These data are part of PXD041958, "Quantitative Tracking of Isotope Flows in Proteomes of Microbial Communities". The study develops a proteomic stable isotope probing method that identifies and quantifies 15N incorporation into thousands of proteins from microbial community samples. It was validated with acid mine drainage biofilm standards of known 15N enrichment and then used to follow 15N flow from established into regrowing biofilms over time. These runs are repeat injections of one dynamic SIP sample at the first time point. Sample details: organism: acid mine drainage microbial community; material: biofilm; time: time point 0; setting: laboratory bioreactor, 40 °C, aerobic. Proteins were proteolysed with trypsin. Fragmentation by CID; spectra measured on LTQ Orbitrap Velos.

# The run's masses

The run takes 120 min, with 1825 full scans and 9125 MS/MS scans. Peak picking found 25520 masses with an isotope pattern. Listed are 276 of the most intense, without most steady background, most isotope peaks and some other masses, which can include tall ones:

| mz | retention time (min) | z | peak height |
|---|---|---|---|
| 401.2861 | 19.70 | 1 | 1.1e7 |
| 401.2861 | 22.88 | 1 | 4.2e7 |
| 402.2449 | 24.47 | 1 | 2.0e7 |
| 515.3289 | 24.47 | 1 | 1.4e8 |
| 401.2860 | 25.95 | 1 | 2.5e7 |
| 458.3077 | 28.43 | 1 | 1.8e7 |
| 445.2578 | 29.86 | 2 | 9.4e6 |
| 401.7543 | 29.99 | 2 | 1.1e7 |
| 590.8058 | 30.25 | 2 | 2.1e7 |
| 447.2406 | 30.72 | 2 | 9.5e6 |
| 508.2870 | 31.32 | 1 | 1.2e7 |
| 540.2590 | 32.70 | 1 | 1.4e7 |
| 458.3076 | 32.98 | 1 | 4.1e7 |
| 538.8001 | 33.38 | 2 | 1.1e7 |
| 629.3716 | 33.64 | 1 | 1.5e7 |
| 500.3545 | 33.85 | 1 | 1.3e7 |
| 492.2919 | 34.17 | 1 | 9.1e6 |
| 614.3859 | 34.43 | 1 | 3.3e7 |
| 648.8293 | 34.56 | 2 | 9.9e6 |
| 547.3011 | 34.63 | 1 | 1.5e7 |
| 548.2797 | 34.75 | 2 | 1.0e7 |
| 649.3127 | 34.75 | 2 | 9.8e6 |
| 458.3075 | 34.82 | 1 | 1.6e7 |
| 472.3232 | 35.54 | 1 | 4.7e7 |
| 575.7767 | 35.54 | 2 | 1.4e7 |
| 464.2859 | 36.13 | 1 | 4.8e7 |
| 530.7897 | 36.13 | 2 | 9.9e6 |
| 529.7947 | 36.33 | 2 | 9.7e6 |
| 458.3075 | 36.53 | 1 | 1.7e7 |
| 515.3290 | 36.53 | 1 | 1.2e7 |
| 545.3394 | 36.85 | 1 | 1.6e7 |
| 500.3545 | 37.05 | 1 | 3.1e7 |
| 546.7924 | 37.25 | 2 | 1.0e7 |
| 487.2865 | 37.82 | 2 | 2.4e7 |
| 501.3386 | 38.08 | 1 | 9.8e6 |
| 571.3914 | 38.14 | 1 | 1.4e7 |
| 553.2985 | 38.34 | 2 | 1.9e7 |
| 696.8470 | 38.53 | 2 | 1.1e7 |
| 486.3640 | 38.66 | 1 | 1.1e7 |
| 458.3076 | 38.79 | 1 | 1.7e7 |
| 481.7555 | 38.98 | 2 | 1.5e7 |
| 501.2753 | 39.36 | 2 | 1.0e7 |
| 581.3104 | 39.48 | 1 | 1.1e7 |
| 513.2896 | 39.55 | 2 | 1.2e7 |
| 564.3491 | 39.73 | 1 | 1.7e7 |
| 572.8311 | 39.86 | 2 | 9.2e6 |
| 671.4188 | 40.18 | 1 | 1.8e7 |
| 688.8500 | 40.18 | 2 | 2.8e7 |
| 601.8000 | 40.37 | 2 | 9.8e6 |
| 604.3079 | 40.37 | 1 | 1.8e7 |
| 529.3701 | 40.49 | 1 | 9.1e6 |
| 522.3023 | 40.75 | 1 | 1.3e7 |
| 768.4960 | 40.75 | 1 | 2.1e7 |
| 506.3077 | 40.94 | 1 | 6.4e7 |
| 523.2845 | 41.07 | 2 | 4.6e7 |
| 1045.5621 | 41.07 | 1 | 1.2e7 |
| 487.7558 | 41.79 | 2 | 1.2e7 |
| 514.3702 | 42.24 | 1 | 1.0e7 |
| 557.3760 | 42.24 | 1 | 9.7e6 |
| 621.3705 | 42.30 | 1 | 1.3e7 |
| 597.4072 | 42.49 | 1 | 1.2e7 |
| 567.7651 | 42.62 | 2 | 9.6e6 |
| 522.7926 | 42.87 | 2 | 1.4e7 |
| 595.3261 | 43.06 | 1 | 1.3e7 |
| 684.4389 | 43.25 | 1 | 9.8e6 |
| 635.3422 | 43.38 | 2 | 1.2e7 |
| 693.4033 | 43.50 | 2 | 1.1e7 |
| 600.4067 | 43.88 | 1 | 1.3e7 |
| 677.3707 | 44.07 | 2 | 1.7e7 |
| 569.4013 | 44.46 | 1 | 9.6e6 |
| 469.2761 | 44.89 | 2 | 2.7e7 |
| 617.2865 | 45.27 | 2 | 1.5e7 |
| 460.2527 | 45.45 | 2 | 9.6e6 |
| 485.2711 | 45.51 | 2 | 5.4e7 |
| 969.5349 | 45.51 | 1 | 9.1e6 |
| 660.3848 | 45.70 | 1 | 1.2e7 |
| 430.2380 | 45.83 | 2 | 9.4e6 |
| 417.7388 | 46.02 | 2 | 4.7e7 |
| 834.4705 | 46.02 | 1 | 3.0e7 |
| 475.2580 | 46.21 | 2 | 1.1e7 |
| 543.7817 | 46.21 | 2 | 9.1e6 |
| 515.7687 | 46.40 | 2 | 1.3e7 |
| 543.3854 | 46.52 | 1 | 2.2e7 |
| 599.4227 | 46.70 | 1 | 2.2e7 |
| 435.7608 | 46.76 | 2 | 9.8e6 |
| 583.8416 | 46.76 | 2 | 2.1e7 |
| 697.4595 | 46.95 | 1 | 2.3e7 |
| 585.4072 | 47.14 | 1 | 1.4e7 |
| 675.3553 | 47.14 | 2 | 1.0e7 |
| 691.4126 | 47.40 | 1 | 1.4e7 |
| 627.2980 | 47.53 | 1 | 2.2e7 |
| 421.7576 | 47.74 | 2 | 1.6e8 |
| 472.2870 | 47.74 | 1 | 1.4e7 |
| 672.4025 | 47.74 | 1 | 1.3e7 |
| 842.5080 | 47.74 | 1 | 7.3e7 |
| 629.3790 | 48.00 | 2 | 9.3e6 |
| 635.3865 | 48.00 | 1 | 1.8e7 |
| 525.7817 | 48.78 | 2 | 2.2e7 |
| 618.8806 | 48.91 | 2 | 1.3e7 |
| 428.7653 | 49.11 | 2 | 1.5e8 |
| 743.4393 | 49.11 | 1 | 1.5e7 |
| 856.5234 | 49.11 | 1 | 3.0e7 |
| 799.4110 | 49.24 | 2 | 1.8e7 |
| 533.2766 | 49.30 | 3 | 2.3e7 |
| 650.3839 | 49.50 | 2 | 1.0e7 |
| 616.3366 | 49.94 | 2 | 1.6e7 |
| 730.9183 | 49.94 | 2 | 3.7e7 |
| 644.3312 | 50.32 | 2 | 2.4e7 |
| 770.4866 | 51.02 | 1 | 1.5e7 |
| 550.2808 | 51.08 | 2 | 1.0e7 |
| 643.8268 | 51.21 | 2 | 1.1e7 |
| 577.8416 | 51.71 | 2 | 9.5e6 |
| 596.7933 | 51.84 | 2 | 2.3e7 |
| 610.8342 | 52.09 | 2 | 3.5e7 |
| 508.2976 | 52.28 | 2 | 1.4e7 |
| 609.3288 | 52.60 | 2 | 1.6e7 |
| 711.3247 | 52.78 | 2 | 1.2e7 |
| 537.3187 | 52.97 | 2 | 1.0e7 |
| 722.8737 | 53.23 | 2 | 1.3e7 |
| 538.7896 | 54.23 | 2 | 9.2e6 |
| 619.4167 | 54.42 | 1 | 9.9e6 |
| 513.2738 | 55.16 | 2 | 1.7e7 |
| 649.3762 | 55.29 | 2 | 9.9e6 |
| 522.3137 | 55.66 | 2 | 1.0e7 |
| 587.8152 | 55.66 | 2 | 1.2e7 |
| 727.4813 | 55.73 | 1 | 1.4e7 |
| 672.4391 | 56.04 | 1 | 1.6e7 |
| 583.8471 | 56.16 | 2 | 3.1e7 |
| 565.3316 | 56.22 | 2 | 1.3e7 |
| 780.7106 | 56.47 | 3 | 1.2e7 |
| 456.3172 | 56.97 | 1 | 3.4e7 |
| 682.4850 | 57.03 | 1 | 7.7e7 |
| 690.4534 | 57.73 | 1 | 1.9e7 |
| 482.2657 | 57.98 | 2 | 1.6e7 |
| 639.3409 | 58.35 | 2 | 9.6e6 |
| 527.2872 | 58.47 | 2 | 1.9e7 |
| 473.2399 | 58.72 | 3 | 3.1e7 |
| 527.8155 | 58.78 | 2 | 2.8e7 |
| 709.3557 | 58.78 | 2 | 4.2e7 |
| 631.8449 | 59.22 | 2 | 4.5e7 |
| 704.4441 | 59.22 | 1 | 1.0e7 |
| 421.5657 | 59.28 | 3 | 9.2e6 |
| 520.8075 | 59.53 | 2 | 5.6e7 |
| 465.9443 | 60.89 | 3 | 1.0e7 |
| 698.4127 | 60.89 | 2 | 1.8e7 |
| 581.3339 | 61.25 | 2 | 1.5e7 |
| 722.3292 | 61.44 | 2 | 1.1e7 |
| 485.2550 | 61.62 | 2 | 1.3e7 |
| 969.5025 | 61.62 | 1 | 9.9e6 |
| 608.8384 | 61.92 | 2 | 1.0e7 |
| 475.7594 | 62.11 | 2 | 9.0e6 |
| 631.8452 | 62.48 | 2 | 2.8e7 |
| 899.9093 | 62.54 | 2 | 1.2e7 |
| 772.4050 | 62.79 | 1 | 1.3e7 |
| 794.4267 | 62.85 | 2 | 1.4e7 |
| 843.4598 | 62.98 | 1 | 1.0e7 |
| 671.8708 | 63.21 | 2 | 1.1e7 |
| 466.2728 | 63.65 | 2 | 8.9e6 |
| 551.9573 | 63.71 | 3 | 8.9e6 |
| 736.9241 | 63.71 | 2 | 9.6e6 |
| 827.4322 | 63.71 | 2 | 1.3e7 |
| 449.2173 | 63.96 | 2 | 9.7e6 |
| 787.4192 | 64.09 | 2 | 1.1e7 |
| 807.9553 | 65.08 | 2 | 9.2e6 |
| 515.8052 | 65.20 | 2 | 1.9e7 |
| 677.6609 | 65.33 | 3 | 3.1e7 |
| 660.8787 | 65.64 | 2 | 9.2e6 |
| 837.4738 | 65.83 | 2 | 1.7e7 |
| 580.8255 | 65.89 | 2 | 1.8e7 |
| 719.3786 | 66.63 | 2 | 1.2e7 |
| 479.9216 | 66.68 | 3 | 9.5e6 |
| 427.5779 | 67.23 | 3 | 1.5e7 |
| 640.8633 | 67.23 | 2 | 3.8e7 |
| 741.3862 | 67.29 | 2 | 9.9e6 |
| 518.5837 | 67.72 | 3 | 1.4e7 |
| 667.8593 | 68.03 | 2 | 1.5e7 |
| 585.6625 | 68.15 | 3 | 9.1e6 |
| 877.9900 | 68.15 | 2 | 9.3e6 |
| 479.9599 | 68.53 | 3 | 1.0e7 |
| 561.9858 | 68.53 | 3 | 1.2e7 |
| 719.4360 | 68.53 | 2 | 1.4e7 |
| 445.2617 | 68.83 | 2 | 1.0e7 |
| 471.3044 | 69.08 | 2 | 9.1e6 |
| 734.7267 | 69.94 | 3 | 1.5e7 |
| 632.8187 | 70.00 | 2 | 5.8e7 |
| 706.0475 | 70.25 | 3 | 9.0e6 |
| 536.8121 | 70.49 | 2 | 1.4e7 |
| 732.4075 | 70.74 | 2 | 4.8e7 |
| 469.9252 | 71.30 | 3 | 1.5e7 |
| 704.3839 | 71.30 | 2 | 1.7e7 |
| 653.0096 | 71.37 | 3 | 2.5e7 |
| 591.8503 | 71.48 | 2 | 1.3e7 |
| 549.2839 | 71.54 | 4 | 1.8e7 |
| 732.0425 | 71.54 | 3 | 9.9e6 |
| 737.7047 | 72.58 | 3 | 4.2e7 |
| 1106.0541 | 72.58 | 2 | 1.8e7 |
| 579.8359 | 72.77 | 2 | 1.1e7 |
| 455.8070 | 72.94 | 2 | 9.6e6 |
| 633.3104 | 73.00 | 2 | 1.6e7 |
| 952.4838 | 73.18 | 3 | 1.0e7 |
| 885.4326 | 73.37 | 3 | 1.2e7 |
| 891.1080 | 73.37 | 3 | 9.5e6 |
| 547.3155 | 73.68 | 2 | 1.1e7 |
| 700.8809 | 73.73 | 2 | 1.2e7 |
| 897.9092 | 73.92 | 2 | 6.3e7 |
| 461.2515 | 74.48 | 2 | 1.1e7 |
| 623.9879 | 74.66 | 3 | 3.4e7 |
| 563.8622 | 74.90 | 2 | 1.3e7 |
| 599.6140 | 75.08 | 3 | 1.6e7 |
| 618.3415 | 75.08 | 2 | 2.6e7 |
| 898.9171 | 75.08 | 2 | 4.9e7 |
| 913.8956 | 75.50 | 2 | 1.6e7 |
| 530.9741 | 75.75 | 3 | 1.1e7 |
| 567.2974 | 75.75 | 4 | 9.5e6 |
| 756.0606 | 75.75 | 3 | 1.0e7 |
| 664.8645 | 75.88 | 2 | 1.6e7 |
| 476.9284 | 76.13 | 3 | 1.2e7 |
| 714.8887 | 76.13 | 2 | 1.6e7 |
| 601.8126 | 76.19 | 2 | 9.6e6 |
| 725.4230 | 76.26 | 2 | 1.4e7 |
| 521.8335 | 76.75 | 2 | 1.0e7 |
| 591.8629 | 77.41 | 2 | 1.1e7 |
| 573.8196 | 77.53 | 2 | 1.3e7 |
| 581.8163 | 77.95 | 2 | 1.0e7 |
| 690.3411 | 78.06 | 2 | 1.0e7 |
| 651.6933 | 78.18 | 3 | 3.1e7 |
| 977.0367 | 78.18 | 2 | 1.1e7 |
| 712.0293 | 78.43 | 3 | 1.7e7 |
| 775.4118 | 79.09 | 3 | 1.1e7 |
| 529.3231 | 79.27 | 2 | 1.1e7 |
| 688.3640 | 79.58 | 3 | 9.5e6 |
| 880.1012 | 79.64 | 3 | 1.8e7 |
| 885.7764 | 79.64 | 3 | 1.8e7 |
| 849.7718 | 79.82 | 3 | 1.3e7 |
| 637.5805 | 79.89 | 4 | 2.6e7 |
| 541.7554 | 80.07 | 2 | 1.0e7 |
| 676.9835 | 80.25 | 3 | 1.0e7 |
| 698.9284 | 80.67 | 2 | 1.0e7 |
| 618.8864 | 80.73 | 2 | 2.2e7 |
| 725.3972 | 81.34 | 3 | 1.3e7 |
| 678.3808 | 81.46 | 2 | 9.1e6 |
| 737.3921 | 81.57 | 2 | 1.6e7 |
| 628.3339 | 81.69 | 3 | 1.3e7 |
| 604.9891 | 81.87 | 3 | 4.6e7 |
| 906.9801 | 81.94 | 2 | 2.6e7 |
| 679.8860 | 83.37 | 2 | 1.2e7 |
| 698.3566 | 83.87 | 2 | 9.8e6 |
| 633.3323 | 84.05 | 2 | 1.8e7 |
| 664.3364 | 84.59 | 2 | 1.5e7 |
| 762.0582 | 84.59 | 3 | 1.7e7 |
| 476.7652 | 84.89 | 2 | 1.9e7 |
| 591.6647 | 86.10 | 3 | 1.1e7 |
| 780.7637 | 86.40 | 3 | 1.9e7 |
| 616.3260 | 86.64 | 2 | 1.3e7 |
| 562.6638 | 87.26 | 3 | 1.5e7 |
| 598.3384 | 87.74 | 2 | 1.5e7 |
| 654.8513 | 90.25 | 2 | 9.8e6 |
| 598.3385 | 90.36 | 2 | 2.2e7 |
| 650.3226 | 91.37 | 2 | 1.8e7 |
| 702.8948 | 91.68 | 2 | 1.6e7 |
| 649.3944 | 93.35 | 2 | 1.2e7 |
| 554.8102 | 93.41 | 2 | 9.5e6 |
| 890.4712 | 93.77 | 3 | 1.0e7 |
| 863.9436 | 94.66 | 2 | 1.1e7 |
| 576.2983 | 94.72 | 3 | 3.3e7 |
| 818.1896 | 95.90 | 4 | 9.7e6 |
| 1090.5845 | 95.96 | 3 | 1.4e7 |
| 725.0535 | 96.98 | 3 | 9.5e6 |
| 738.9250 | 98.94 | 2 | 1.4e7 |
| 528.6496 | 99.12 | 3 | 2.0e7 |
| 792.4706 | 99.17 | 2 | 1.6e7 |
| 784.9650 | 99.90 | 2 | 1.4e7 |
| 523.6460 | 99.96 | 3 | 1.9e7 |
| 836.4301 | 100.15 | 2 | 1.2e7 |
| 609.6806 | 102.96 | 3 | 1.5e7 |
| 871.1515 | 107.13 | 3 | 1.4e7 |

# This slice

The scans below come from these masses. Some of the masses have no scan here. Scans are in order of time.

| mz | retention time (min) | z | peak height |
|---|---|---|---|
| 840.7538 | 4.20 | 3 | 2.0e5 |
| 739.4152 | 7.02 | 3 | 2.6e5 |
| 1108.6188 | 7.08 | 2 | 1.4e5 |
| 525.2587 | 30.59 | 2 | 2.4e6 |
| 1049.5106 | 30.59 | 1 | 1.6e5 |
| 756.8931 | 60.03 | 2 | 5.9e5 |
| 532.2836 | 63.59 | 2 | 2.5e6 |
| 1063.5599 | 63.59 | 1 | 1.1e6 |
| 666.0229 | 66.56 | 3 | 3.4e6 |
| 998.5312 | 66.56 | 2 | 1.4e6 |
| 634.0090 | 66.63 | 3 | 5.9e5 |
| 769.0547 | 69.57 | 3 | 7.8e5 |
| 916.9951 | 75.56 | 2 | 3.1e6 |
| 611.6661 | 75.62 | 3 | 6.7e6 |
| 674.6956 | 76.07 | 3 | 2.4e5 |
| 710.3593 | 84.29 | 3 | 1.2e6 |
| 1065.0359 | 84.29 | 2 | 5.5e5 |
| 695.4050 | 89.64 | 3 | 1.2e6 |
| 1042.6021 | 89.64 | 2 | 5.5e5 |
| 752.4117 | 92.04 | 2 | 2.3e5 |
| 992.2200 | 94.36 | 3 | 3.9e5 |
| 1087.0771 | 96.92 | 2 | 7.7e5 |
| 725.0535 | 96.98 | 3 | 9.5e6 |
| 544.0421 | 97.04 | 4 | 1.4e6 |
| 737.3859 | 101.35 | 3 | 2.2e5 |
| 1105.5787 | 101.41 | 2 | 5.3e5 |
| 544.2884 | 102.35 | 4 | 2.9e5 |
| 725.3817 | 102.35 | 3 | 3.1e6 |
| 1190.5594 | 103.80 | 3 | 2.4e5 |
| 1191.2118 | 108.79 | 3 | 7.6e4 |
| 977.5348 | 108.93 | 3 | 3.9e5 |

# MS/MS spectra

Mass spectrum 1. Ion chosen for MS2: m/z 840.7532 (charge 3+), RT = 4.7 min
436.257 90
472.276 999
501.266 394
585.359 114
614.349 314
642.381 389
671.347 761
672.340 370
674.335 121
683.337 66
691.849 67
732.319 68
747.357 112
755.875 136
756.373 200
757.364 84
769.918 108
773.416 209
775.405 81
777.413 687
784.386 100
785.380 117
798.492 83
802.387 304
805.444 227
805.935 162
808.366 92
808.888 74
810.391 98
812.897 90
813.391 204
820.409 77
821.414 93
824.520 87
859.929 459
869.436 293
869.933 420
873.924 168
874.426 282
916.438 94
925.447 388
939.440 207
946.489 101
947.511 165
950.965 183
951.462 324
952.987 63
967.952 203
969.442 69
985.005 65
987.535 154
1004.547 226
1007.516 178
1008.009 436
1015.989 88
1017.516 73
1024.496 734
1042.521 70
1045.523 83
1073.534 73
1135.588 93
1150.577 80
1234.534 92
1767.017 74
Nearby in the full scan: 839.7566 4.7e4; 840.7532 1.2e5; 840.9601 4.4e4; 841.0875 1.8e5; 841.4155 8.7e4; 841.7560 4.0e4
What each peak is: 472.276: y4, 585.359: y5 +I, 642.381: y6 +G, 773.416: y7 +M, 1234.534: b12
Top hit: ADTDLATNMAMVGAISAIMGIPDLK picked at isotope +1 - 60%; else TTDVTGVVTLSEGVEMVMPGDNIR - 15%; else none of these - 25%
Different peptides fit this precursor.

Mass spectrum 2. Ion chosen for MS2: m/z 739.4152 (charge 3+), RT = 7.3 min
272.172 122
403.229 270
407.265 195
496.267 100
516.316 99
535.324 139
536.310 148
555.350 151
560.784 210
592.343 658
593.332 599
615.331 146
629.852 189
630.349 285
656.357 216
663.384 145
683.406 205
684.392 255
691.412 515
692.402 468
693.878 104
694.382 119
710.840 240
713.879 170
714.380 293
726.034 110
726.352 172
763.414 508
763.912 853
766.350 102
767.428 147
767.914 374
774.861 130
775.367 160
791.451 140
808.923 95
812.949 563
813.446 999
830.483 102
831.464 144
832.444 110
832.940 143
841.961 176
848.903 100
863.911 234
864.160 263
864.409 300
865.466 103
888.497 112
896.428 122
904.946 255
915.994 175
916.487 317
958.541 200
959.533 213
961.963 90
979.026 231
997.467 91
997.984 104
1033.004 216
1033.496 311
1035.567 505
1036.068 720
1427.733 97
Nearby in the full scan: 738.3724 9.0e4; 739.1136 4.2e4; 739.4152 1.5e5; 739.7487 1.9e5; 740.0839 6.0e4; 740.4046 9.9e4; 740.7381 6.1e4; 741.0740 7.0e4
What each peak is: 407.265: y3 +FIK, 535.324: y4 +Q, 592.343: y5 +G, 691.412: y6 +V, 629.852: y11^2, 693.878: y13^2 +GA, 767.428: y14^2 +F, 831.464: y15^2 +Q, 555.350: b6, 683.406: b7 +Q, 830.483: b8 +F, 958.541: b10 +GA, 656.357: y12-H2O^2, 813.446: b8-NH3, 630.349: y11^2 iso1, 694.382: y13^2 iso1
Top hit: LGSLALQFGAPIEEVVGQFIK - 90%

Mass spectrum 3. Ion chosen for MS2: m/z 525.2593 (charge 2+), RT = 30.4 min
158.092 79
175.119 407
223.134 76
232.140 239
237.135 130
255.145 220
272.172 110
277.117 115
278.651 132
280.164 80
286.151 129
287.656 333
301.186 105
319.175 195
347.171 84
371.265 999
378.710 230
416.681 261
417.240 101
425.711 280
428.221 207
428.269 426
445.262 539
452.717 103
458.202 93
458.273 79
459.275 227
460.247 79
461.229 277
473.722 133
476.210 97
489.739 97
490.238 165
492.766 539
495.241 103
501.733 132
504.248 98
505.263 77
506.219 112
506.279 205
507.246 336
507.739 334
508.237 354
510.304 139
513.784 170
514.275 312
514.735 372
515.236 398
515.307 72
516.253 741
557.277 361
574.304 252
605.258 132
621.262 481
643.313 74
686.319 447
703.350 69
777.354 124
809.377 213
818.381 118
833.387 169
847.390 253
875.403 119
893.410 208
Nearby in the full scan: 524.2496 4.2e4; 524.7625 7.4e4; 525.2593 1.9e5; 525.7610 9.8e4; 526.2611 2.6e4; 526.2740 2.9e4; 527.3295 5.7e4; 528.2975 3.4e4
What each peak is: 175.119: y1 +R, 232.140: y2 +G, 445.262: y4 +GR, 574.304: y5 +E, 287.656: y5^2, 703.350: y6 +E, 425.711: y7^2 +F, 461.229: y8^2 +A, 489.739: y9^2 +G, 347.171: b4, 476.210: b5 +E, 605.258: b6 +E, 818.381: b8 +GR, 875.403: b9 +G, 158.092: y1-NH3, 557.277: y5-NH3, 278.651: y5-H2O^2, 686.319: y6-NH3, 833.387: y7-NH3, 452.717: y8-NH3^2, 458.202: b5-H2O, 319.175: a4, 516.253: parent-H2O^2
Top hit: AGAFEEGRGR - 99%

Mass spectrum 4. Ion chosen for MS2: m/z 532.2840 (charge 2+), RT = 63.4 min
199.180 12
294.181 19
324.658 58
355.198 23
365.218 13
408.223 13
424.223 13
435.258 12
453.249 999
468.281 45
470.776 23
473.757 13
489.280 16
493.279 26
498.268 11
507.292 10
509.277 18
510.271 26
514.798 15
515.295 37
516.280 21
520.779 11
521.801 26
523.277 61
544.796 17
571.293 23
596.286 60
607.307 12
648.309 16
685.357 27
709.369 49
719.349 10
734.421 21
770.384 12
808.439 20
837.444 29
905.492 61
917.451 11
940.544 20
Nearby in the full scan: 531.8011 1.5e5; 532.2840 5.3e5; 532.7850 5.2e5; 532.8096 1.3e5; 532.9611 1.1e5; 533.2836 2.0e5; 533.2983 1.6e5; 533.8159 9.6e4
What each peak is: 294.181: y2 +FK, 365.218: y3 +A, 493.279: y5 +GA, 596.286: y6 +C, 709.369: y7 +L, 808.439: y8 +V, 905.492: y9 +P, 453.249: y9^2, 355.198: b4, 468.281: b5 +L, 571.293: b6 +C, 770.384: b9 +GAA, 917.451: b10 +F, 523.277: parent-H2O^2
Top hit: GTPVLCGAAFK - 99%

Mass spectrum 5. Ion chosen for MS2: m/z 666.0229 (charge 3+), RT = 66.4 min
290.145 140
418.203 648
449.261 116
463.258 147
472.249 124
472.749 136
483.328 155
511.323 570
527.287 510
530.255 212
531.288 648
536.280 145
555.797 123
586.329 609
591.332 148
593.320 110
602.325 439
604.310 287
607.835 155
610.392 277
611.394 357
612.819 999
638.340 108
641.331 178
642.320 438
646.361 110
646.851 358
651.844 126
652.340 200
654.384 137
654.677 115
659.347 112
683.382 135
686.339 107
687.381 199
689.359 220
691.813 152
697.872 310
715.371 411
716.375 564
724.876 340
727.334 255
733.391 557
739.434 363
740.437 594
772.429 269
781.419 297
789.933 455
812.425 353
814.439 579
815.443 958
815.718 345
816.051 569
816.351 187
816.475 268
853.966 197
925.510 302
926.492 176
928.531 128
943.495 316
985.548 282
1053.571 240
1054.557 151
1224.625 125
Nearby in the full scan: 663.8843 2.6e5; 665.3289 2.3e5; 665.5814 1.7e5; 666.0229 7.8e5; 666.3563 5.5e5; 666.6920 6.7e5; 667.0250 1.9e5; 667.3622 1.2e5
What each peak is: 290.145: y2 +DR, 418.203: y3 +Q, 531.288: y4 +I, 602.325: y5 +A, 659.347: y6 +G, 772.429: y7 +I, 943.495: y9 +GN, 472.249: y9^2, 536.280: y10^2 +Q, 683.382: b6, 812.425: b7 +E, 925.510: b8 +L, 463.258: b8^2, 1053.571: b9 +Q, 527.287: b9^2, 555.797: b10^2 +G, 1224.625: b11 +N, 612.819: b11^2, 697.872: b13^2 +IG, 733.391: b14^2 +A, 789.933: b15^2 +I, 853.966: b16^2 +Q, 641.331: y6-H2O, 642.320: y6-NH3, 604.310: b11-NH3^2, 689.359: b13-NH3^2, 724.876: b14-NH3^2, 781.419: b15-NH3^2, 472.749: y9^2 iso1
Top hit: ALDRINELQGNIGAIQDR - 99%

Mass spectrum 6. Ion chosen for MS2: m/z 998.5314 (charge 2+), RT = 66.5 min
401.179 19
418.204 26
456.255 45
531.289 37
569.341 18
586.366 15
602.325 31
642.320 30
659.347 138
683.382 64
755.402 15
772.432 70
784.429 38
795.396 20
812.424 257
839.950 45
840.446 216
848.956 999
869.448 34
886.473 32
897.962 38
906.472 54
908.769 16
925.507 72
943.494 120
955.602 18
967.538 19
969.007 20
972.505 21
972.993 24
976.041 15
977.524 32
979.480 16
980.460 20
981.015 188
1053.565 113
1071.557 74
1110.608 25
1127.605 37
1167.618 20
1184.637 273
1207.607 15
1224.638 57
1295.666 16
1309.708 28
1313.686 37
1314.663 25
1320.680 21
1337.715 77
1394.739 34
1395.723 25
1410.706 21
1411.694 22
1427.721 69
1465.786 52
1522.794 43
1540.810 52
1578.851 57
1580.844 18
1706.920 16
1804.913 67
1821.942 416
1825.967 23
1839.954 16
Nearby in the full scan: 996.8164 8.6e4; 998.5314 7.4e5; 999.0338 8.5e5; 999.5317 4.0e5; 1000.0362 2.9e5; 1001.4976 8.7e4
Same neutral mass as scan 5, in a different charge state and at about the same time. Recurring here: that scan's b9, b11, y3, y4, y5, y6, y7 and y9.
What each peak is: 418.204: y3 +QDR, 531.289: y4 +I, 602.325: y5 +A, 659.347: y6 +G, 772.432: y7 +I, 886.473: y8 +N, 943.494: y9 +G, 1071.557: y10 +Q, 1184.637: y11 +L, 1313.686: y12 +E, 1427.721: y13 +N, 1540.810: y14 +I, 848.956: y15^2 +R, 906.472: y16^2 +D, 456.255: b4, 569.341: b5 +I, 683.382: b6 +N, 812.424: b7 +E, 925.507: b8 +L, 1053.565: b9 +Q, 1224.638: b11 +GN, 1337.715: b12 +I, 1394.739: b13 +G, 1465.786: b14 +A, 1578.851: b15 +I, 1706.920: b16 +Q, 1821.942: b17 +D, 401.179: y3-NH3, 642.320: y6-NH3, 755.402: y7-NH3, 869.448: y8-NH3, 1167.618: y11-NH3, 1295.666: y12-H2O, 1410.706: y13-NH3, 1522.794: y14-H2O, 839.950: y15-H2O^2, 840.446: y15-NH3^2, 897.962: y16-NH3^2, 795.396: b7-NH3, 1207.607: b11-NH3, 1320.680: b12-NH3, 1804.913: b17-NH3, 784.429: a7
Top hit: ALDRINELQGNIGAIQDR - 99%

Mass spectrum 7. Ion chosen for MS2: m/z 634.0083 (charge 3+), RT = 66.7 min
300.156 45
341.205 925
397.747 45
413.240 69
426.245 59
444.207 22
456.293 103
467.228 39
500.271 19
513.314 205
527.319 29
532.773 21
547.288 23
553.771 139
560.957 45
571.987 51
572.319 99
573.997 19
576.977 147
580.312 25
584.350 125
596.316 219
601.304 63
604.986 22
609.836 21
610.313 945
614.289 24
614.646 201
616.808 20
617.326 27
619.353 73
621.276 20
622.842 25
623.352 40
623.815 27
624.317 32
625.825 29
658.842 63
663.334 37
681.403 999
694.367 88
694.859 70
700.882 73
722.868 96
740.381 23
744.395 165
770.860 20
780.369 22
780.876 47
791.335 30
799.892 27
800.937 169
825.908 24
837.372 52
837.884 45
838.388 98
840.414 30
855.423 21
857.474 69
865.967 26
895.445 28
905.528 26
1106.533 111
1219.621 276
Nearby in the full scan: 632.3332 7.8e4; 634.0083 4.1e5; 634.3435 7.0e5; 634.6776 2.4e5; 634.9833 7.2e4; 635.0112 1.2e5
What each peak is: 456.293: y4, 513.314: y5 +G, 584.350: y6 +A, 681.403: y7 +P, 341.205: y7^2, 397.747: y8^2 +L, 619.353: y12^2, 700.882: y13^2 +Y, 744.395: y14^2 +S, 800.937: y15^2 +I, 857.474: y16^2 +I, 571.987: y16^3, 300.156: b3 +GEI, 413.240: b4 +I, 500.271: b5 +S, 663.334: b6 +Y, 1106.533: b10, 553.771: b10^2, 1219.621: b11 +L, 610.313: b11^2, 658.842: b12^2 +P, 722.868: b14^2 +AG, 601.304: b11-H2O^2, 444.207: internal GEEK, 572.319: y16^3 iso1
Top hit: GEIISYGEEKLPAGPAIR - 95%; else GEIISYGEKELPAGPAIR - 5%
These differ by one swap of neighbours.

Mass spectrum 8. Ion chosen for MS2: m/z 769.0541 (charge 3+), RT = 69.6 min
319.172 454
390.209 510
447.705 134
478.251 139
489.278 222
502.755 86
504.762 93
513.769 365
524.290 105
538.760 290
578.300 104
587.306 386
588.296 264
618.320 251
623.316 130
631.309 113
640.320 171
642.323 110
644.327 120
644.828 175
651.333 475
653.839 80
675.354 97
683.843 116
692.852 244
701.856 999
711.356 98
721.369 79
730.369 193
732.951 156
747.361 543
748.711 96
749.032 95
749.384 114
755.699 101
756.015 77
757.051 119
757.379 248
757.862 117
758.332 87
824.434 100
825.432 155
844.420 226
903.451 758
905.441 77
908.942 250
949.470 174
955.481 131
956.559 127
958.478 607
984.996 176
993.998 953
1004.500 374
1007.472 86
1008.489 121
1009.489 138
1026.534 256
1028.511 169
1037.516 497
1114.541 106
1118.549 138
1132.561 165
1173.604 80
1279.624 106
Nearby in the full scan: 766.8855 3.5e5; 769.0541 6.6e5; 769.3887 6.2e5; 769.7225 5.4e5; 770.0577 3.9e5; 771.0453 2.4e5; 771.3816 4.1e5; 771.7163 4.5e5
What each peak is: 319.172: y3 +SGR, 390.209: y4 +A, 489.278: y5 +V, 618.320: y6 +E, 747.361: y7 +E, 903.451: y9 +GV, 1004.500: y10 +T, 502.755: y10^2, 1132.561: y11 +Q, 1279.624: y12 +F, 640.320: y12^2, 478.251: b11^2, 1026.534: b12 +A, 513.769: b12^2, 1173.604: b13 +F, 587.306: b13^2, 651.333: b14^2 +Q, 701.856: b15^2 +T, 730.369: b16^2 +G, 844.420: b18^2 +VE, 908.942: b19^2 +E, 958.478: b20^2 +V, 993.998: b21^2 +A, 1037.516: b22^2 +S, 1114.541: y11-H2O, 631.309: y12-H2O^2, 504.762: b12-H2O^2, 578.300: b13-H2O^2, 642.323: b14-H2O^2, 692.852: b15-H2O^2, 721.369: b16-H2O^2, 949.470: b20-H2O^2, 984.996: b21-H2O^2, 1028.511: b22-H2O^2
Top hit: RVEGGGATGGLAFQTGVEEVASGR - 99%

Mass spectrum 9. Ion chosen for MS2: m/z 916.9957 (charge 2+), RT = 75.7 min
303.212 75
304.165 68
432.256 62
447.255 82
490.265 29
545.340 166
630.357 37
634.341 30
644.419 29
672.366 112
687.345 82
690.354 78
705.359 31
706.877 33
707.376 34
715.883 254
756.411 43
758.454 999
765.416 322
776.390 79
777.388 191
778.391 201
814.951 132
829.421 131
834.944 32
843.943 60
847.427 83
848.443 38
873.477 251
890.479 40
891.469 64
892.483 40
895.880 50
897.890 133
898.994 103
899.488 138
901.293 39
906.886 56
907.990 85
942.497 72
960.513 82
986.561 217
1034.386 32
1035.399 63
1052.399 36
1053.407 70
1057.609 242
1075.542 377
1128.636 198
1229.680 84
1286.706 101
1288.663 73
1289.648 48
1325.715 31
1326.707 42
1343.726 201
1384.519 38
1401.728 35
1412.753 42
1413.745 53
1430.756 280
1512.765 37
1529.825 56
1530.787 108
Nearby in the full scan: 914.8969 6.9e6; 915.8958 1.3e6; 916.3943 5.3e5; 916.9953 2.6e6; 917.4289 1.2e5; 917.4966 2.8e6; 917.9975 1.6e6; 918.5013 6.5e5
What each peak is: 303.212: y2 +RK, 432.256: y3 +E, 545.340: y4 +I, 758.454: y6 +NV, 873.477: y7 +D, 986.561: y8 +L, 1128.636: y10 +AA, 1229.680: y11 +T, 1286.706: y12 +G, 1343.726: y13 +G, 672.366: y13^2, 1430.756: y14 +S, 715.883: y14^2, 1529.825: y15 +V, 765.416: y15^2, 814.951: y16^2 +V, 304.165: b3 +GFV, 490.265: b5 +VS, 705.359: b8 +GGT, 776.390: b9 +A, 847.427: b10 +A, 960.513: b11 +L, 1075.542: b12 +D, 1401.728: b15 +NVI, 1530.787: b16 +E, 843.943: b17^2 +R, 1325.715: y13-H2O, 1326.707: y13-NH3, 1412.753: y14-H2O, 706.877: y14-H2O^2, 707.376: y14-NH3^2, 756.411: y15-H2O^2, 687.345: b8-H2O, 829.421: b10-H2O, 942.497: b11-H2O, 1512.765: b16-H2O, 834.944: b17-H2O^2, 907.990: parent-H2O^2, 1413.745: y14-H2O iso1
Top hit: GFVVSGGTAALDNVIERK - 99%

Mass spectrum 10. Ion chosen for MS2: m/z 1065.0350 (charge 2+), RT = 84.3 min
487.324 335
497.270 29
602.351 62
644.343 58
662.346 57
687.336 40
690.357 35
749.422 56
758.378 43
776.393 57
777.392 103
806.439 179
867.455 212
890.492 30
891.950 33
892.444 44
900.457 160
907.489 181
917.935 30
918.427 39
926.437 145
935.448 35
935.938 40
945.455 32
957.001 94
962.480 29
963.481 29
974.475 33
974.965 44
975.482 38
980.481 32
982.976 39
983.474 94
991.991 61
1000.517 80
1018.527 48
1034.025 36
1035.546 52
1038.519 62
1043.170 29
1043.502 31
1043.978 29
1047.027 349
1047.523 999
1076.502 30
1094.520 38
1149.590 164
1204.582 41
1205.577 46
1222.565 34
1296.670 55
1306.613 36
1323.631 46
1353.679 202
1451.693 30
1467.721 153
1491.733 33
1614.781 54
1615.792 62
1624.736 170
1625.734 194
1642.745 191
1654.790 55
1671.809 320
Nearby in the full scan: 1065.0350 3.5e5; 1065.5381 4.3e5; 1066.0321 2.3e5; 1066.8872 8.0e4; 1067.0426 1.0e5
What each peak is: 487.324: y4, 602.351: y5 +D, 749.422: y6 +F, 806.439: y7 +G, 907.489: y8 +T, 1035.546: y9 +Q, 1149.590: y10 +N, 1296.670: y11 +F, 1353.679: y12 +G, 1467.721: y13 +N, 1614.781: y14 +F, 1671.809: y15 +G, 900.457: y16^2 +K, 957.001: y17^2 +L, 1000.517: y18^2 +S, 662.346: b6, 776.393: b7 +N, 980.481: b9 +GF, 1094.520: b10 +N, 1323.631: b12 +QT, 1642.745: b15 +GFD, 935.448: b17^2 +NL, 991.991: b18^2 +L, 1018.527: y9-NH3, 1654.790: y15-NH3, 891.950: y16-NH3^2, 497.270: b5-H2O, 644.343: b6-H2O, 758.378: b7-H2O, 962.480: b9-H2O, 1204.582: b11-H2O, 1306.613: b12-NH3, 1624.736: b15-H2O, 1625.734: b15-NH3, 926.437: b17-H2O^2, 982.976: b18-H2O^2, 983.474: b18-NH3^2, 892.444: y16-NH3^2 iso1, 963.481: b9-H2O iso1, 1205.577: b11-H2O iso1, 1615.792: y14 iso1
Top hit: ESLKGFNGFNQTGFDNLLK - 99%

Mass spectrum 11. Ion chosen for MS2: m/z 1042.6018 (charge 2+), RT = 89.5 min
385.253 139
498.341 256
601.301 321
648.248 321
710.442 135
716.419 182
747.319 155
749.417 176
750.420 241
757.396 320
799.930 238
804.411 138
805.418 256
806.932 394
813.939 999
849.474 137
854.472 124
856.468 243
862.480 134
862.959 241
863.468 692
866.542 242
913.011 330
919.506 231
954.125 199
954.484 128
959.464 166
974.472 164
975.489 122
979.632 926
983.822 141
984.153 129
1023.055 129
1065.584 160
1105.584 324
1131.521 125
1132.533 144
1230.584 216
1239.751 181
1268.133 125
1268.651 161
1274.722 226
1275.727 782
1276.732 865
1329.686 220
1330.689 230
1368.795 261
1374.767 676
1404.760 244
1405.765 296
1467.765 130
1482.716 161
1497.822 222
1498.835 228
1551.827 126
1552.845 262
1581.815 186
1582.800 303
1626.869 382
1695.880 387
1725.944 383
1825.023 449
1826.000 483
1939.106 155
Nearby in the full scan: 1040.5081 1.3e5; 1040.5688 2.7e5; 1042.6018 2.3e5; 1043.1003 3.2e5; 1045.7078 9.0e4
What each peak is: 716.419: y6, 1105.584: y9 +PYQ[Deamidated], 1374.767: y11 +RL, 710.442: b7, 866.542: b8 +R, 979.632: b9 +L, 1239.751: b11 +PY, 1368.795: b12 +Q[Deamidated], 1497.822: b13 +E, 749.417: b13^2, 1626.869: b14 +E, 813.939: b14^2, 1725.944: b15 +V, 863.468: b15^2, 1825.023: b16 +V, 913.011: b16^2, 805.418: b14-NH3^2, 854.472: b15-H2O^2, 648.248: internal PYQ[Deamidated]EE, 747.319: internal PYQ[Deamidated]EEV, 1498.835: b13 iso1
Top hit: LLGLVVDRLPYQ[Deamidated]EEVVIK - 99%

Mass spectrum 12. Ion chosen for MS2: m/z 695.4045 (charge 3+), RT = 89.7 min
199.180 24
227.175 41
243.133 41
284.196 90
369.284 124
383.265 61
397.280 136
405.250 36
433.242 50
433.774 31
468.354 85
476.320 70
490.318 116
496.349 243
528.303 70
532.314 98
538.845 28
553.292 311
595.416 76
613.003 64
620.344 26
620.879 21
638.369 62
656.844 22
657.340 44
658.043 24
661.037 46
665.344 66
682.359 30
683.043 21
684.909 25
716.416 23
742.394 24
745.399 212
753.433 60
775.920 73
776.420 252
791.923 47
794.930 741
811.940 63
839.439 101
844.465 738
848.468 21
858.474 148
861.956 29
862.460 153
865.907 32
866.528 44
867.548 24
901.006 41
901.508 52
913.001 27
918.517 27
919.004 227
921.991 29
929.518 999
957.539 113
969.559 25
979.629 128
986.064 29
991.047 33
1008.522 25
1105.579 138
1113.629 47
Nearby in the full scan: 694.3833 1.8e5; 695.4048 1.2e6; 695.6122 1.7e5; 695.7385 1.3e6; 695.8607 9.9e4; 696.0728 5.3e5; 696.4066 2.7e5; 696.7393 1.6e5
Same neutral mass as scan 11, in a different charge state and at about the same time. Recurring here: that scan's b9, b16^2, y6 and y9.
What each peak is: 716.416: y6, 1008.522: y8 +YQ[Deamidated], 1105.579: y9 +P, 553.292: y9^2, 745.399: y12^2 +DRL, 794.930: y13^2 +V, 844.465: y14^2 +V, 901.006: y15^2 +L, 929.518: y16^2 +G, 986.064: y17^2 +L, 227.175: b2 +LL, 284.196: b3 +G, 397.280: b4 +L, 496.349: b5 +V, 595.416: b6 +V, 433.774: b8^2 +DR, 979.629: b9 +L, 490.318: b9^2, 538.845: b10^2 +P, 913.001: b16^2, 969.559: b17^2 +I, 199.180: a2, 369.284: a4, 468.354: a5, 383.265: internal LGLV, 901.508: y15^2 iso1
Top hit: LLGLVVDRLPYQ[Deamidated]EEVVIK - 98%

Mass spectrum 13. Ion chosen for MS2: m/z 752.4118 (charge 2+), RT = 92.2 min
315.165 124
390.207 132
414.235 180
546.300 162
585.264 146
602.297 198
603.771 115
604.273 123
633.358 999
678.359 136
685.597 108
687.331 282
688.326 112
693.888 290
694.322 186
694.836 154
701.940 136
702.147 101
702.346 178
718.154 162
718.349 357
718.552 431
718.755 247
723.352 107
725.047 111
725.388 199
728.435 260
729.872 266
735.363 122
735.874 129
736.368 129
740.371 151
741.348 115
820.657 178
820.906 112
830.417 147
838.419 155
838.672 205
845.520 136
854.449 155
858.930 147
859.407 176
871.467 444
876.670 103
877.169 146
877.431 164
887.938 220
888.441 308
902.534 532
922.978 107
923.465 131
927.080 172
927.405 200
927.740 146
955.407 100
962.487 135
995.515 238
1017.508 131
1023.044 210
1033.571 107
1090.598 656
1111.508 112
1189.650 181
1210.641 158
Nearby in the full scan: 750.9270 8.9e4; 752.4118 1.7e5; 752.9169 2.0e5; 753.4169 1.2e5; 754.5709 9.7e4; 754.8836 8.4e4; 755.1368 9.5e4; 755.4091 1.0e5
What each peak is: 633.358: y5, 845.520: y7 +VL, 902.534: y8 +G, 1033.571: y9 +M, 1090.598: y10 +G, 1189.650: y11 +V, 315.165: b3 +SNL, 414.235: b4 +V, 602.297: b6 +GM, 871.467: b9 +GVL, 1210.641: b12 +PLQ[Deamidated], 585.264: b6-NH3, 740.371: b8-H2O, 741.348: b8-NH3, 854.449: b9-NH3
Top hit: SNLVGMGVLPLQ[Deamidated]FK - 95%

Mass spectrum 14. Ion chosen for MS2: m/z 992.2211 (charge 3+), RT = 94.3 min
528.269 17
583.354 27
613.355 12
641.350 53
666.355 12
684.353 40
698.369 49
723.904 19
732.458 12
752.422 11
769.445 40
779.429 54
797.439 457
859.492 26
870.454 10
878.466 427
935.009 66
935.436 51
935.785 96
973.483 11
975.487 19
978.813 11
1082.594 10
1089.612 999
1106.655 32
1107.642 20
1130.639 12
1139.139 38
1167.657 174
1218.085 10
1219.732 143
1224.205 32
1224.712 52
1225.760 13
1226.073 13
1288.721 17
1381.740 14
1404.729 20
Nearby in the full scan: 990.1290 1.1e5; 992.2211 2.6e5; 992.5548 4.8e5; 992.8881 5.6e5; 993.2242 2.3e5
What each peak is: 732.458: y6, 1288.721: y11, 723.904: y13^2 +GT, 878.466: y16^2 +PPD, 935.009: y17^2 +L, 1089.612: y20^2 +PVL, 1139.139: y21^2 +V, 1167.657: y22^2 +G, 1224.205: y23^2 +I, 1381.740: y26^2 +GEQ[Deamidated], 528.269: b5, 641.350: b6 +I, 698.369: b7 +G, 797.439: b8 +V, 1106.655: b11 +PVL, 1219.732: b12 +L, 1130.639: y21-NH3^2, 779.429: b8-H2O, 613.355: a6, 769.445: a8, 1224.712: y23^2 iso1
Top hit: VLGEQ[Deamidated]IGVPVLLPPDGTTRPSDLYPLVK - 85%; else none of these - 15%

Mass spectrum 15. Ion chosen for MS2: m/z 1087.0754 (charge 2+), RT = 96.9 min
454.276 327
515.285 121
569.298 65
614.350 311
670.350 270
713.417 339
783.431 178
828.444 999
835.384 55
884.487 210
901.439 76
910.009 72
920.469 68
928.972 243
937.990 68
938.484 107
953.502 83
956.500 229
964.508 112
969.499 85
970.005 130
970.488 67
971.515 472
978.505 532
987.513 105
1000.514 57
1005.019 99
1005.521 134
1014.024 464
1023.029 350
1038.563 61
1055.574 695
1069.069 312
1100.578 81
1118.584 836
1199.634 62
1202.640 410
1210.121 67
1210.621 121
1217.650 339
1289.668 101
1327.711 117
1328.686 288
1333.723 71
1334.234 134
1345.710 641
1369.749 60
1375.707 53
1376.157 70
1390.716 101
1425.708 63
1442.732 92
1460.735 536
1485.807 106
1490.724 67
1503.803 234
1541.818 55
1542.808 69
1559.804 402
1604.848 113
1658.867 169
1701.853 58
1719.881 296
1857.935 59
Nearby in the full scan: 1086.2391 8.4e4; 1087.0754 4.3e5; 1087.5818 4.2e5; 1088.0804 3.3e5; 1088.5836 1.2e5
What each peak is: 454.276: y4, 569.298: y5 +D, 670.350: y6 +T, 783.431: y7 +I, 884.487: y8 +T, 971.515: y9 +S, 1118.584: y10 +F, 1217.650: y11 +V, 1345.710: y12 +Q, 1460.735: y13 +D, 1559.804: y14 +V, 1658.867: y15 +V, 987.513: y18^2 +VSE, 1023.029: y19^2 +A, 515.285: b5, 614.350: b6 +V, 713.417: b7 +V, 828.444: b8 +D, 956.500: b9 +Q, 1055.574: b10 +V, 1202.640: b11 +F, 1289.668: b12 +S, 1390.716: b13 +T, 1503.803: b14 +I, 1604.848: b15 +T, 1719.881: b16 +D, 928.972: b17^2 +H, 978.505: b18^2 +V, 1014.024: b19^2 +A, 953.502: y9-H2O, 1100.578: y10-H2O, 1199.634: y11-H2O, 1328.686: y12-NH3, 1442.732: y13-H2O, 1857.935: y17-NH3, 938.484: b9-H2O, 1701.853: b16-H2O, 969.499: b18-H2O^2, 1005.019: b19-H2O^2, 970.005: b18-H2O^2 iso1, 1005.521: b19-H2O^2 iso1
Top hit: KAVSEVVDQVFSTITDHVAK - 99%

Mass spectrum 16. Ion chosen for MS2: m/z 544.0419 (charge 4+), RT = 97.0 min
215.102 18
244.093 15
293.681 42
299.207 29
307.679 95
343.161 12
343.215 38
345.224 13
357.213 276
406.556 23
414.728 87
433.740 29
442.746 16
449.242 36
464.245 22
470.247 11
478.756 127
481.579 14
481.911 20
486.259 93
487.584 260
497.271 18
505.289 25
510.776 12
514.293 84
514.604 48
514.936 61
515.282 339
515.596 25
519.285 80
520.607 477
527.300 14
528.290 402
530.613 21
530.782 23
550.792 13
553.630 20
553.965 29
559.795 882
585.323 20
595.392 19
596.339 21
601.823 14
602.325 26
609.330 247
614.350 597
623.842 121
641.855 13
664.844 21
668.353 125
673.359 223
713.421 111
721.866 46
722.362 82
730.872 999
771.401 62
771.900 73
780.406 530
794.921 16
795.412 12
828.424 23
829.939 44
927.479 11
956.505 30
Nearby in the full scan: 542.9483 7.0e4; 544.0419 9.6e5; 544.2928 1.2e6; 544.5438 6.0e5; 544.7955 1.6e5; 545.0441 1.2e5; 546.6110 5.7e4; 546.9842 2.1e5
Same neutral mass as scan 15, at another charge and at about the same time. Recurring here: scan 15's b5, b6, b7 and b9.
What each peak is: 442.746: y8^2, 486.259: y9^2 +S, 559.795: y10^2 +F, 609.330: y11^2 +V, 406.556: y11^3, 673.359: y12^2 +Q, 449.242: y12^3, 730.872: y13^2 +D, 487.584: y13^3, 780.406: y14^2 +V, 520.607: y14^3, 829.939: y15^2 +V, 553.630: y15^3, 299.207: b3 +KAV, 515.282: b5 +SE, 614.350: b6 +V, 307.679: b6^2, 713.421: b7 +V, 357.213: b7^2, 414.728: b8^2 +D, 956.505: b9 +Q, 478.756: b9^2, 528.290: b10^2 +V, 601.823: b11^2 +F, 433.740: y8-H2O^2, 550.792: y10-H2O^2, 664.844: y12-NH3^2, 721.866: y13-H2O^2, 722.362: y13-NH3^2, 771.401: y14-H2O^2, 771.900: y14-NH3^2, 497.271: b5-H2O, 596.339: b6-H2O, 470.247: b9-NH3^2, 519.285: b10-H2O^2, 215.102: internal VD, 244.093: internal DQ, 343.161: internal VDQ, 553.965: y15^3 iso1
Top hit: KAVSEVVDQVFSTITDHVAK - 90%

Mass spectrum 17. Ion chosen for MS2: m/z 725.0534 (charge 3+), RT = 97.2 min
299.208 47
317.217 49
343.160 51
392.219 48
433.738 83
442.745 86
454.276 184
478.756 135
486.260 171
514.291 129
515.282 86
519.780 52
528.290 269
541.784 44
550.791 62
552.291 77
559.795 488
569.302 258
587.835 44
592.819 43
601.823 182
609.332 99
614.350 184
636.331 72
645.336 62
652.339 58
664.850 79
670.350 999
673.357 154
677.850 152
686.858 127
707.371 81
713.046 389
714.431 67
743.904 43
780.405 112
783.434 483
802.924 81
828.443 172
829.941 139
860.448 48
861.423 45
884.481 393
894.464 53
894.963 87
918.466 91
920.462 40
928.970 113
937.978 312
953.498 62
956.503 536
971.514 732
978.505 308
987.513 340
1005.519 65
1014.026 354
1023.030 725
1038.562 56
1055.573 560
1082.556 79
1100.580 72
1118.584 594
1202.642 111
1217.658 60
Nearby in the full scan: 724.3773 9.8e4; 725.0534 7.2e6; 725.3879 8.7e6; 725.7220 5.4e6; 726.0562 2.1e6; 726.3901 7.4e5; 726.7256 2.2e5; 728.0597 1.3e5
The same neutral mass as scan 16, in a different charge state and at about the same time. Shared peaks include that scan's b11^2, y8^2, y9^2, y10^2, y11^2, y12^2, y14^2 and y15^2.
What each peak is: 317.217: y3 +VAK, 454.276: y4 +H, 569.302: y5 +D, 670.350: y6 +T, 783.434: y7 +I, 392.219: y7^2, 884.481: y8 +T, 442.745: y8^2, 971.514: y9 +S, 486.260: y9^2, 1118.584: y10 +F, 559.795: y10^2, 1217.658: y11 +V, 609.332: y11^2, 673.357: y12^2 +Q, 780.405: y14^2 +VD, 829.941: y15^2 +V, 894.464: y16^2 +E, 937.978: y17^2 +S, 987.513: y18^2 +V, 1023.030: y19^2 +A, 299.208: b3 +KAV, 515.282: b5 +SE, 614.350: b6 +V, 828.443: b8 +VD, 956.503: b9 +Q, 478.756: b9^2, 1055.573: b10 +V, 528.290: b10^2, 1202.642: b11 +F, 601.823: b11^2, 645.336: b12^2 +S, 802.924: b15^2 +TIT, 860.448: b16^2 +D, 928.970: b17^2 +H, 978.505: b18^2 +V, 1014.026: b19^2 +A, 652.339: y6-H2O, 433.738: y8-H2O^2, 953.498: y9-H2O, 1100.580: y10-H2O, 550.791: y10-H2O^2, 664.850: y12-NH3^2, 519.780: b10-NH3^2, 592.819: b11-H2O^2, 636.331: b12-H2O^2, 686.858: b13-H2O^2, 920.462: b17-NH3^2, 1005.519: b19-NH3^2, 343.160: internal VDQ, 894.963: y16^2 iso1
Top hit: KAVSEVVDQVFSTITDHVAK - 99%

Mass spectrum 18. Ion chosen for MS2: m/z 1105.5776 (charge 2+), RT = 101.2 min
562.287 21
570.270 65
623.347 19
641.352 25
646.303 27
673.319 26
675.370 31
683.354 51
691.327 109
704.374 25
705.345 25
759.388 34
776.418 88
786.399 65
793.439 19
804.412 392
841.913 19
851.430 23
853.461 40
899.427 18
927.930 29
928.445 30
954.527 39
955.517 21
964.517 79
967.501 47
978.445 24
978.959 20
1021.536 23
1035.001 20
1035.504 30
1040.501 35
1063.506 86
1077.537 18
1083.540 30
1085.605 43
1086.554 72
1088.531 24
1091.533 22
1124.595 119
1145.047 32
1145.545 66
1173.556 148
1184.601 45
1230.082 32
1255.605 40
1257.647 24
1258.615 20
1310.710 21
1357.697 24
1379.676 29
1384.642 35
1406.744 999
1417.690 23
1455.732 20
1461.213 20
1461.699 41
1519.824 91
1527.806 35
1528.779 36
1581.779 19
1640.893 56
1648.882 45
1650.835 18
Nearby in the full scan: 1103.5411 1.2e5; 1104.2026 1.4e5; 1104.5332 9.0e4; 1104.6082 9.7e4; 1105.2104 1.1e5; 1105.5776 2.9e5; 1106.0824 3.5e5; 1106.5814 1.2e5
What each peak is: 570.270: y4, 683.354: y5 +I, 853.461: y7 +GL, 1406.744: y13, 1519.824: y14 +I, 1648.882: y15 +E, 967.501: y18^2 +EGV, 562.287: b5, 691.327: b6 +E, 804.412: b7 +I, 1086.554: b10 +PGQ, 1357.697: b13 +GLT, 1527.806: b15 +GL, 1640.893: b16 +I, 673.319: b6-H2O, 786.399: b7-H2O, 776.418: a7
Top hit: LYEGVEIPGQGLTGLITYMR - 90%

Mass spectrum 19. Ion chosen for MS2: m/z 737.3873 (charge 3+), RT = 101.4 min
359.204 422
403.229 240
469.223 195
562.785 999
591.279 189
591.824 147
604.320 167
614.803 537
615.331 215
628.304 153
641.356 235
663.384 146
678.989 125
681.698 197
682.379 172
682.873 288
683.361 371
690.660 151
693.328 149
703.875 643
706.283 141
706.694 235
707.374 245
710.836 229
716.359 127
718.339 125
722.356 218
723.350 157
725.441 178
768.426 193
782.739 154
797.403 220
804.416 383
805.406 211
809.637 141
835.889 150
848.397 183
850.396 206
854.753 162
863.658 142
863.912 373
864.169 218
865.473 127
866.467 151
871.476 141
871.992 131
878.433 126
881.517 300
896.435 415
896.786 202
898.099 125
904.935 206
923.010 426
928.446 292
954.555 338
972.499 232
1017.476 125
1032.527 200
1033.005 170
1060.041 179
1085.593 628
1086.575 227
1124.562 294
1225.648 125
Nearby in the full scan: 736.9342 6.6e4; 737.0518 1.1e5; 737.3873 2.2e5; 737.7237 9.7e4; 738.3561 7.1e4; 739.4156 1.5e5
What each peak is: 682.379: y6, 797.403: y7 +D, 928.446: y8 +M, 1124.562: y10 +PV, 562.785: y10^2, 628.304: y11^2 +M, 850.396: y15^2, 954.555: b9, 1085.593: b10 +M
Top hit: VALLITDVEMPVMDGYTLTK picked at isotope +1 - 85%; else none of these - 15%

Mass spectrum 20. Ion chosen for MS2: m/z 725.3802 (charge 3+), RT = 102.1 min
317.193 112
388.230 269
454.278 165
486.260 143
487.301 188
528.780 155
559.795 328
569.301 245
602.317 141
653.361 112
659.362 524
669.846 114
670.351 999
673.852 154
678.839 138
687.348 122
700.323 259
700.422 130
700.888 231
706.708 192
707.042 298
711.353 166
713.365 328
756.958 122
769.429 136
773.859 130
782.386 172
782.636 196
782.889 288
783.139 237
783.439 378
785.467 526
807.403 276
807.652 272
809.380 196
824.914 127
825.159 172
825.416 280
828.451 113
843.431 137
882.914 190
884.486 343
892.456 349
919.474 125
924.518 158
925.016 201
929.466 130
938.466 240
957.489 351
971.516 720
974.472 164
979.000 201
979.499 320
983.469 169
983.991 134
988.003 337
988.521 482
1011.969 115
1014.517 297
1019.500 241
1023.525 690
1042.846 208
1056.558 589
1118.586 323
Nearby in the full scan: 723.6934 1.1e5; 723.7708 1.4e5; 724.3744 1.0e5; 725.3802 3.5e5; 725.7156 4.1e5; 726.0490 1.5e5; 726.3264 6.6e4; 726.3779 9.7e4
Compared with scan 16, the neutral mass is about 0.98 Da heavier. Recurring here: scan 16's y9^2 and y10^2. Shifted by that mass, divided by the ion's charge: scan 16's b9 to 957.489, b10^2 to 528.780, b11^2 to 602.317, y12^2 to 673.852.
What each peak is: 454.278: y4, 569.301: y5 +D, 670.351: y6 +T, 783.439: y7 +I, 884.486: y8 +T, 971.516: y9 +S, 486.260: y9^2, 1118.586: y10 +F, 559.795: y10^2, 673.852: y12^2 +Q[Deamidated]V, 938.466: y17^2, 988.003: y18^2 +V, 1023.525: y19^2 +A, 828.451: b8, 957.489: b9 +Q[Deamidated], 1056.558: b10 +V, 528.780: b10^2, 602.317: b11^2 +F, 929.466: b17^2, 979.000: b18^2 +V, 1014.517: b19^2 +A, 979.499: y18-NH3^2, 687.348: b13-H2O^2
Top hit: KAVSEVVDQ[Deamidated]VFSTITDHVAK - 99%

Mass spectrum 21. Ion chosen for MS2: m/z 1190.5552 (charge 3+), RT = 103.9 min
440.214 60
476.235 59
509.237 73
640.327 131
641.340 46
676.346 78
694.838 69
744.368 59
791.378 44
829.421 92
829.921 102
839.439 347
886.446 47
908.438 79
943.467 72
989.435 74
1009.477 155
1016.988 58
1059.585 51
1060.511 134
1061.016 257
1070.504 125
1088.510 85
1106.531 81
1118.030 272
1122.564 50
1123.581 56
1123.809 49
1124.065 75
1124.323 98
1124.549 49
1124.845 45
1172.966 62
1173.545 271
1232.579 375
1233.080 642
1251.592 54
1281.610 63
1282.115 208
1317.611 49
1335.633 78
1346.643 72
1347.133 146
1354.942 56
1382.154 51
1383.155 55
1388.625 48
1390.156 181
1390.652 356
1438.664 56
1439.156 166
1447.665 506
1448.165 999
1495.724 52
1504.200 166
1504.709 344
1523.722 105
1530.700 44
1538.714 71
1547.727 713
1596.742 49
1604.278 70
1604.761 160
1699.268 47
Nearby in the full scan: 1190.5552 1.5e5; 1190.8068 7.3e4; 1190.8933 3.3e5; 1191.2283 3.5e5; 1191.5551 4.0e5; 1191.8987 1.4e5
What each peak is: 908.438: y8, 1009.477: y9 +T, 1122.564: y10 +I, 1251.592: y11 +E, 694.838: y12^2 +H, 744.368: y13^2 +V, 829.421: y15^2 +GI, 886.446: y16^2 +N, 943.467: y17^2 +N, 1016.988: y18^2 +F, 1060.511: y19^2 +S, 1118.030: y20^2 +D, 1232.579: y22^2 +TQ, 1282.115: y23^2 +V, 1346.643: y24^2 +E, 1390.156: y25^2 +S, 1504.200: y27^2 +ID, 1547.727: y28^2 +S, 476.235: b5, 676.346: b7 +SI, 791.378: b8 +D, 1106.531: b11 +SEV, 1335.633: b13 +TQ, 1382.154: b26^2, 1447.665: b27^2 +M, 1604.278: b30^2 +ELA, 1173.545: y21-NH3^2, 1495.724: y27-NH3^2, 1538.714: y28-H2O^2, 989.435: b10-H2O, 1088.510: b11-H2O, 1317.611: b13-H2O, 1438.664: b27-H2O^2, 1439.156: b27-NH3^2, 829.921: y15^2 iso1, 1061.016: y19^2 iso1, 1233.080: y22^2 iso1, 1347.133: y24^2 iso1, 1390.652: y25^2 iso1, 1448.165: b27^2 iso1, 1504.709: y27^2 iso1
Top hit: SSSTISIDSEVTQDSFNNGIVHEITTMELAGMR - 99%

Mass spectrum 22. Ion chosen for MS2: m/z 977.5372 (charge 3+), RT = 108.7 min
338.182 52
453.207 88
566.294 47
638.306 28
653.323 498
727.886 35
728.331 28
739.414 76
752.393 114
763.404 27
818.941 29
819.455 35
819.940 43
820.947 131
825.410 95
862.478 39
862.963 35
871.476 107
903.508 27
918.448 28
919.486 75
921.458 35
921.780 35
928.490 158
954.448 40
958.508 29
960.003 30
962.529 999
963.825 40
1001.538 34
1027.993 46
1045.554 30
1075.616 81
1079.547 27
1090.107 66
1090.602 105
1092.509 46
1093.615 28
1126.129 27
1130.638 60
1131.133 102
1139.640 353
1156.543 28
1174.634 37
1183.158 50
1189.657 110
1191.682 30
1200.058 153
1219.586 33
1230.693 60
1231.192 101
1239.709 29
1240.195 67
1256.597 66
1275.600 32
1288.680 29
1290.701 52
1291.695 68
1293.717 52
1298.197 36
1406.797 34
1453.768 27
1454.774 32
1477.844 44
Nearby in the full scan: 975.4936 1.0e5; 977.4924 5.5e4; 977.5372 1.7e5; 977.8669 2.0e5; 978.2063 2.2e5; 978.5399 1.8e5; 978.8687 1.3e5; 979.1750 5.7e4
What each peak is: none
Top hit: unassigned

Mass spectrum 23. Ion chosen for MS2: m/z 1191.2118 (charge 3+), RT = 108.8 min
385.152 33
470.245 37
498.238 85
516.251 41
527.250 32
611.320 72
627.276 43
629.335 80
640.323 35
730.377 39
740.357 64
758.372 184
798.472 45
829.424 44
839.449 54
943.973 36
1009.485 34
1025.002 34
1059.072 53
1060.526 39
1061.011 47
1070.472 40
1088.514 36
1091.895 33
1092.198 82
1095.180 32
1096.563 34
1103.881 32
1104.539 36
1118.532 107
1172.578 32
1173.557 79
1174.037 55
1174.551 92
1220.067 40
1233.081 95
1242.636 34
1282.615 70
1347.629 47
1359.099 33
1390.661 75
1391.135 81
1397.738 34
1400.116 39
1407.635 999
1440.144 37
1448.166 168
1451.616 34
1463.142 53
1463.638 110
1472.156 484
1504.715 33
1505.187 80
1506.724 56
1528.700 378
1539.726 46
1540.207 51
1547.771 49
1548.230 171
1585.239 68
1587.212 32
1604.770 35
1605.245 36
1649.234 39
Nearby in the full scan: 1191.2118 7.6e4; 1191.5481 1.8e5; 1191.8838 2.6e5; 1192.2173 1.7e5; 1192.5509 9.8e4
What each peak is: 1009.485: y9, 829.424: y15^2, 943.973: y17^2 +NN[Deamidated], 1061.011: y19^2 +SF, 1118.532: y20^2 +D, 1233.081: y22^2 +TQ, 1282.615: y23^2 +V, 1390.661: y25^2 +SE, 1504.715: y27^2 +ID, 1548.230: y28^2 +S, 1448.166: b27^2, 1604.770: b30^2 +ELA, 1104.539: y10-H2O, 1173.557: y21-H2O^2, 1174.037: y21-NH3^2, 1539.726: y28-NH3^2, 1088.514: b11-H2O
Top hit: SSSTISIDSEVTQDSFNN[Deamidated]GIVHEITTMELAGMR picked at isotope +1 - 50%; else none of these - 50%

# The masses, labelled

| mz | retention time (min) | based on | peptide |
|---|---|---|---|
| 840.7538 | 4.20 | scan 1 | ADTDLATNMAMVGAISAIMGIPDLK picked at isotope +1 (uncertain) |
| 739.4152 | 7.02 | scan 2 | LGSLALQFGAPIEEVVGQFIK |
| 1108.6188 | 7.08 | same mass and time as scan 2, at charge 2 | LGSLALQFGAPIEEVVGQFIK |
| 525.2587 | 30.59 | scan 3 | AGAFEEGRGR |
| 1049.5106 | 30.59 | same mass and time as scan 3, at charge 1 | AGAFEEGRGR |
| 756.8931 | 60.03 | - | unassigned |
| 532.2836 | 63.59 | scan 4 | GTPVLCGAAFK |
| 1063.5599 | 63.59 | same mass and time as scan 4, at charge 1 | GTPVLCGAAFK |
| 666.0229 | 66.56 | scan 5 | ALDRINELQGNIGAIQDR |
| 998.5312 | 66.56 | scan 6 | ALDRINELQGNIGAIQDR |
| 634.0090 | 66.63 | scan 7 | GEIISYGEEKLPAGPAIR |
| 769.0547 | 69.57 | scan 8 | RVEGGGATGGLAFQTGVEEVASGR |
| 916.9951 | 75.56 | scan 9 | GFVVSGGTAALDNVIERK |
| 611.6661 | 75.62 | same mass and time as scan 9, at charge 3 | GFVVSGGTAALDNVIERK |
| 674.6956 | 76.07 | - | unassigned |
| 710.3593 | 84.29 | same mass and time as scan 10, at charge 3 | ESLKGFNGFNQTGFDNLLK |
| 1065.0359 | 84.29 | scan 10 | ESLKGFNGFNQTGFDNLLK |
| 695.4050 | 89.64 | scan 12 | LLGLVVDRLPYQ[Deamidated]EEVVIK |
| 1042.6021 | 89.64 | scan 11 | LLGLVVDRLPYQ[Deamidated]EEVVIK |
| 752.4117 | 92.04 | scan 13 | SNLVGMGVLPLQ[Deamidated]FK |
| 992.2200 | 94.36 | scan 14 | VLGEQ[Deamidated]IGVPVLLPPDGTTRPSDLYPLVK |
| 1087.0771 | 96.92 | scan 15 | KAVSEVVDQVFSTITDHVAK |
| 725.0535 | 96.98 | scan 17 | KAVSEVVDQVFSTITDHVAK |
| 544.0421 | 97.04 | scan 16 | KAVSEVVDQVFSTITDHVAK |
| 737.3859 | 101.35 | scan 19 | VALLITDVEMPVMDGYTLTK picked at isotope +1 |
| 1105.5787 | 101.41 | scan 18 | LYEGVEIPGQGLTGLITYMR |
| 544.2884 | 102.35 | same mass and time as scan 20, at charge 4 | KAVSEVVDQ[Deamidated]VFSTITDHVAK |
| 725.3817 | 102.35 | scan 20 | KAVSEVVDQ[Deamidated]VFSTITDHVAK |
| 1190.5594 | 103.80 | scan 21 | SSSTISIDSEVTQDSFNNGIVHEITTMELAGMR |
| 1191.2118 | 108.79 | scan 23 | SSSTISIDSEVTQDSFNN[Deamidated]GIVHEITTMELAGMR picked at isotope +1 (only a guess) |
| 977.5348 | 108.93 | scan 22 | unassigned |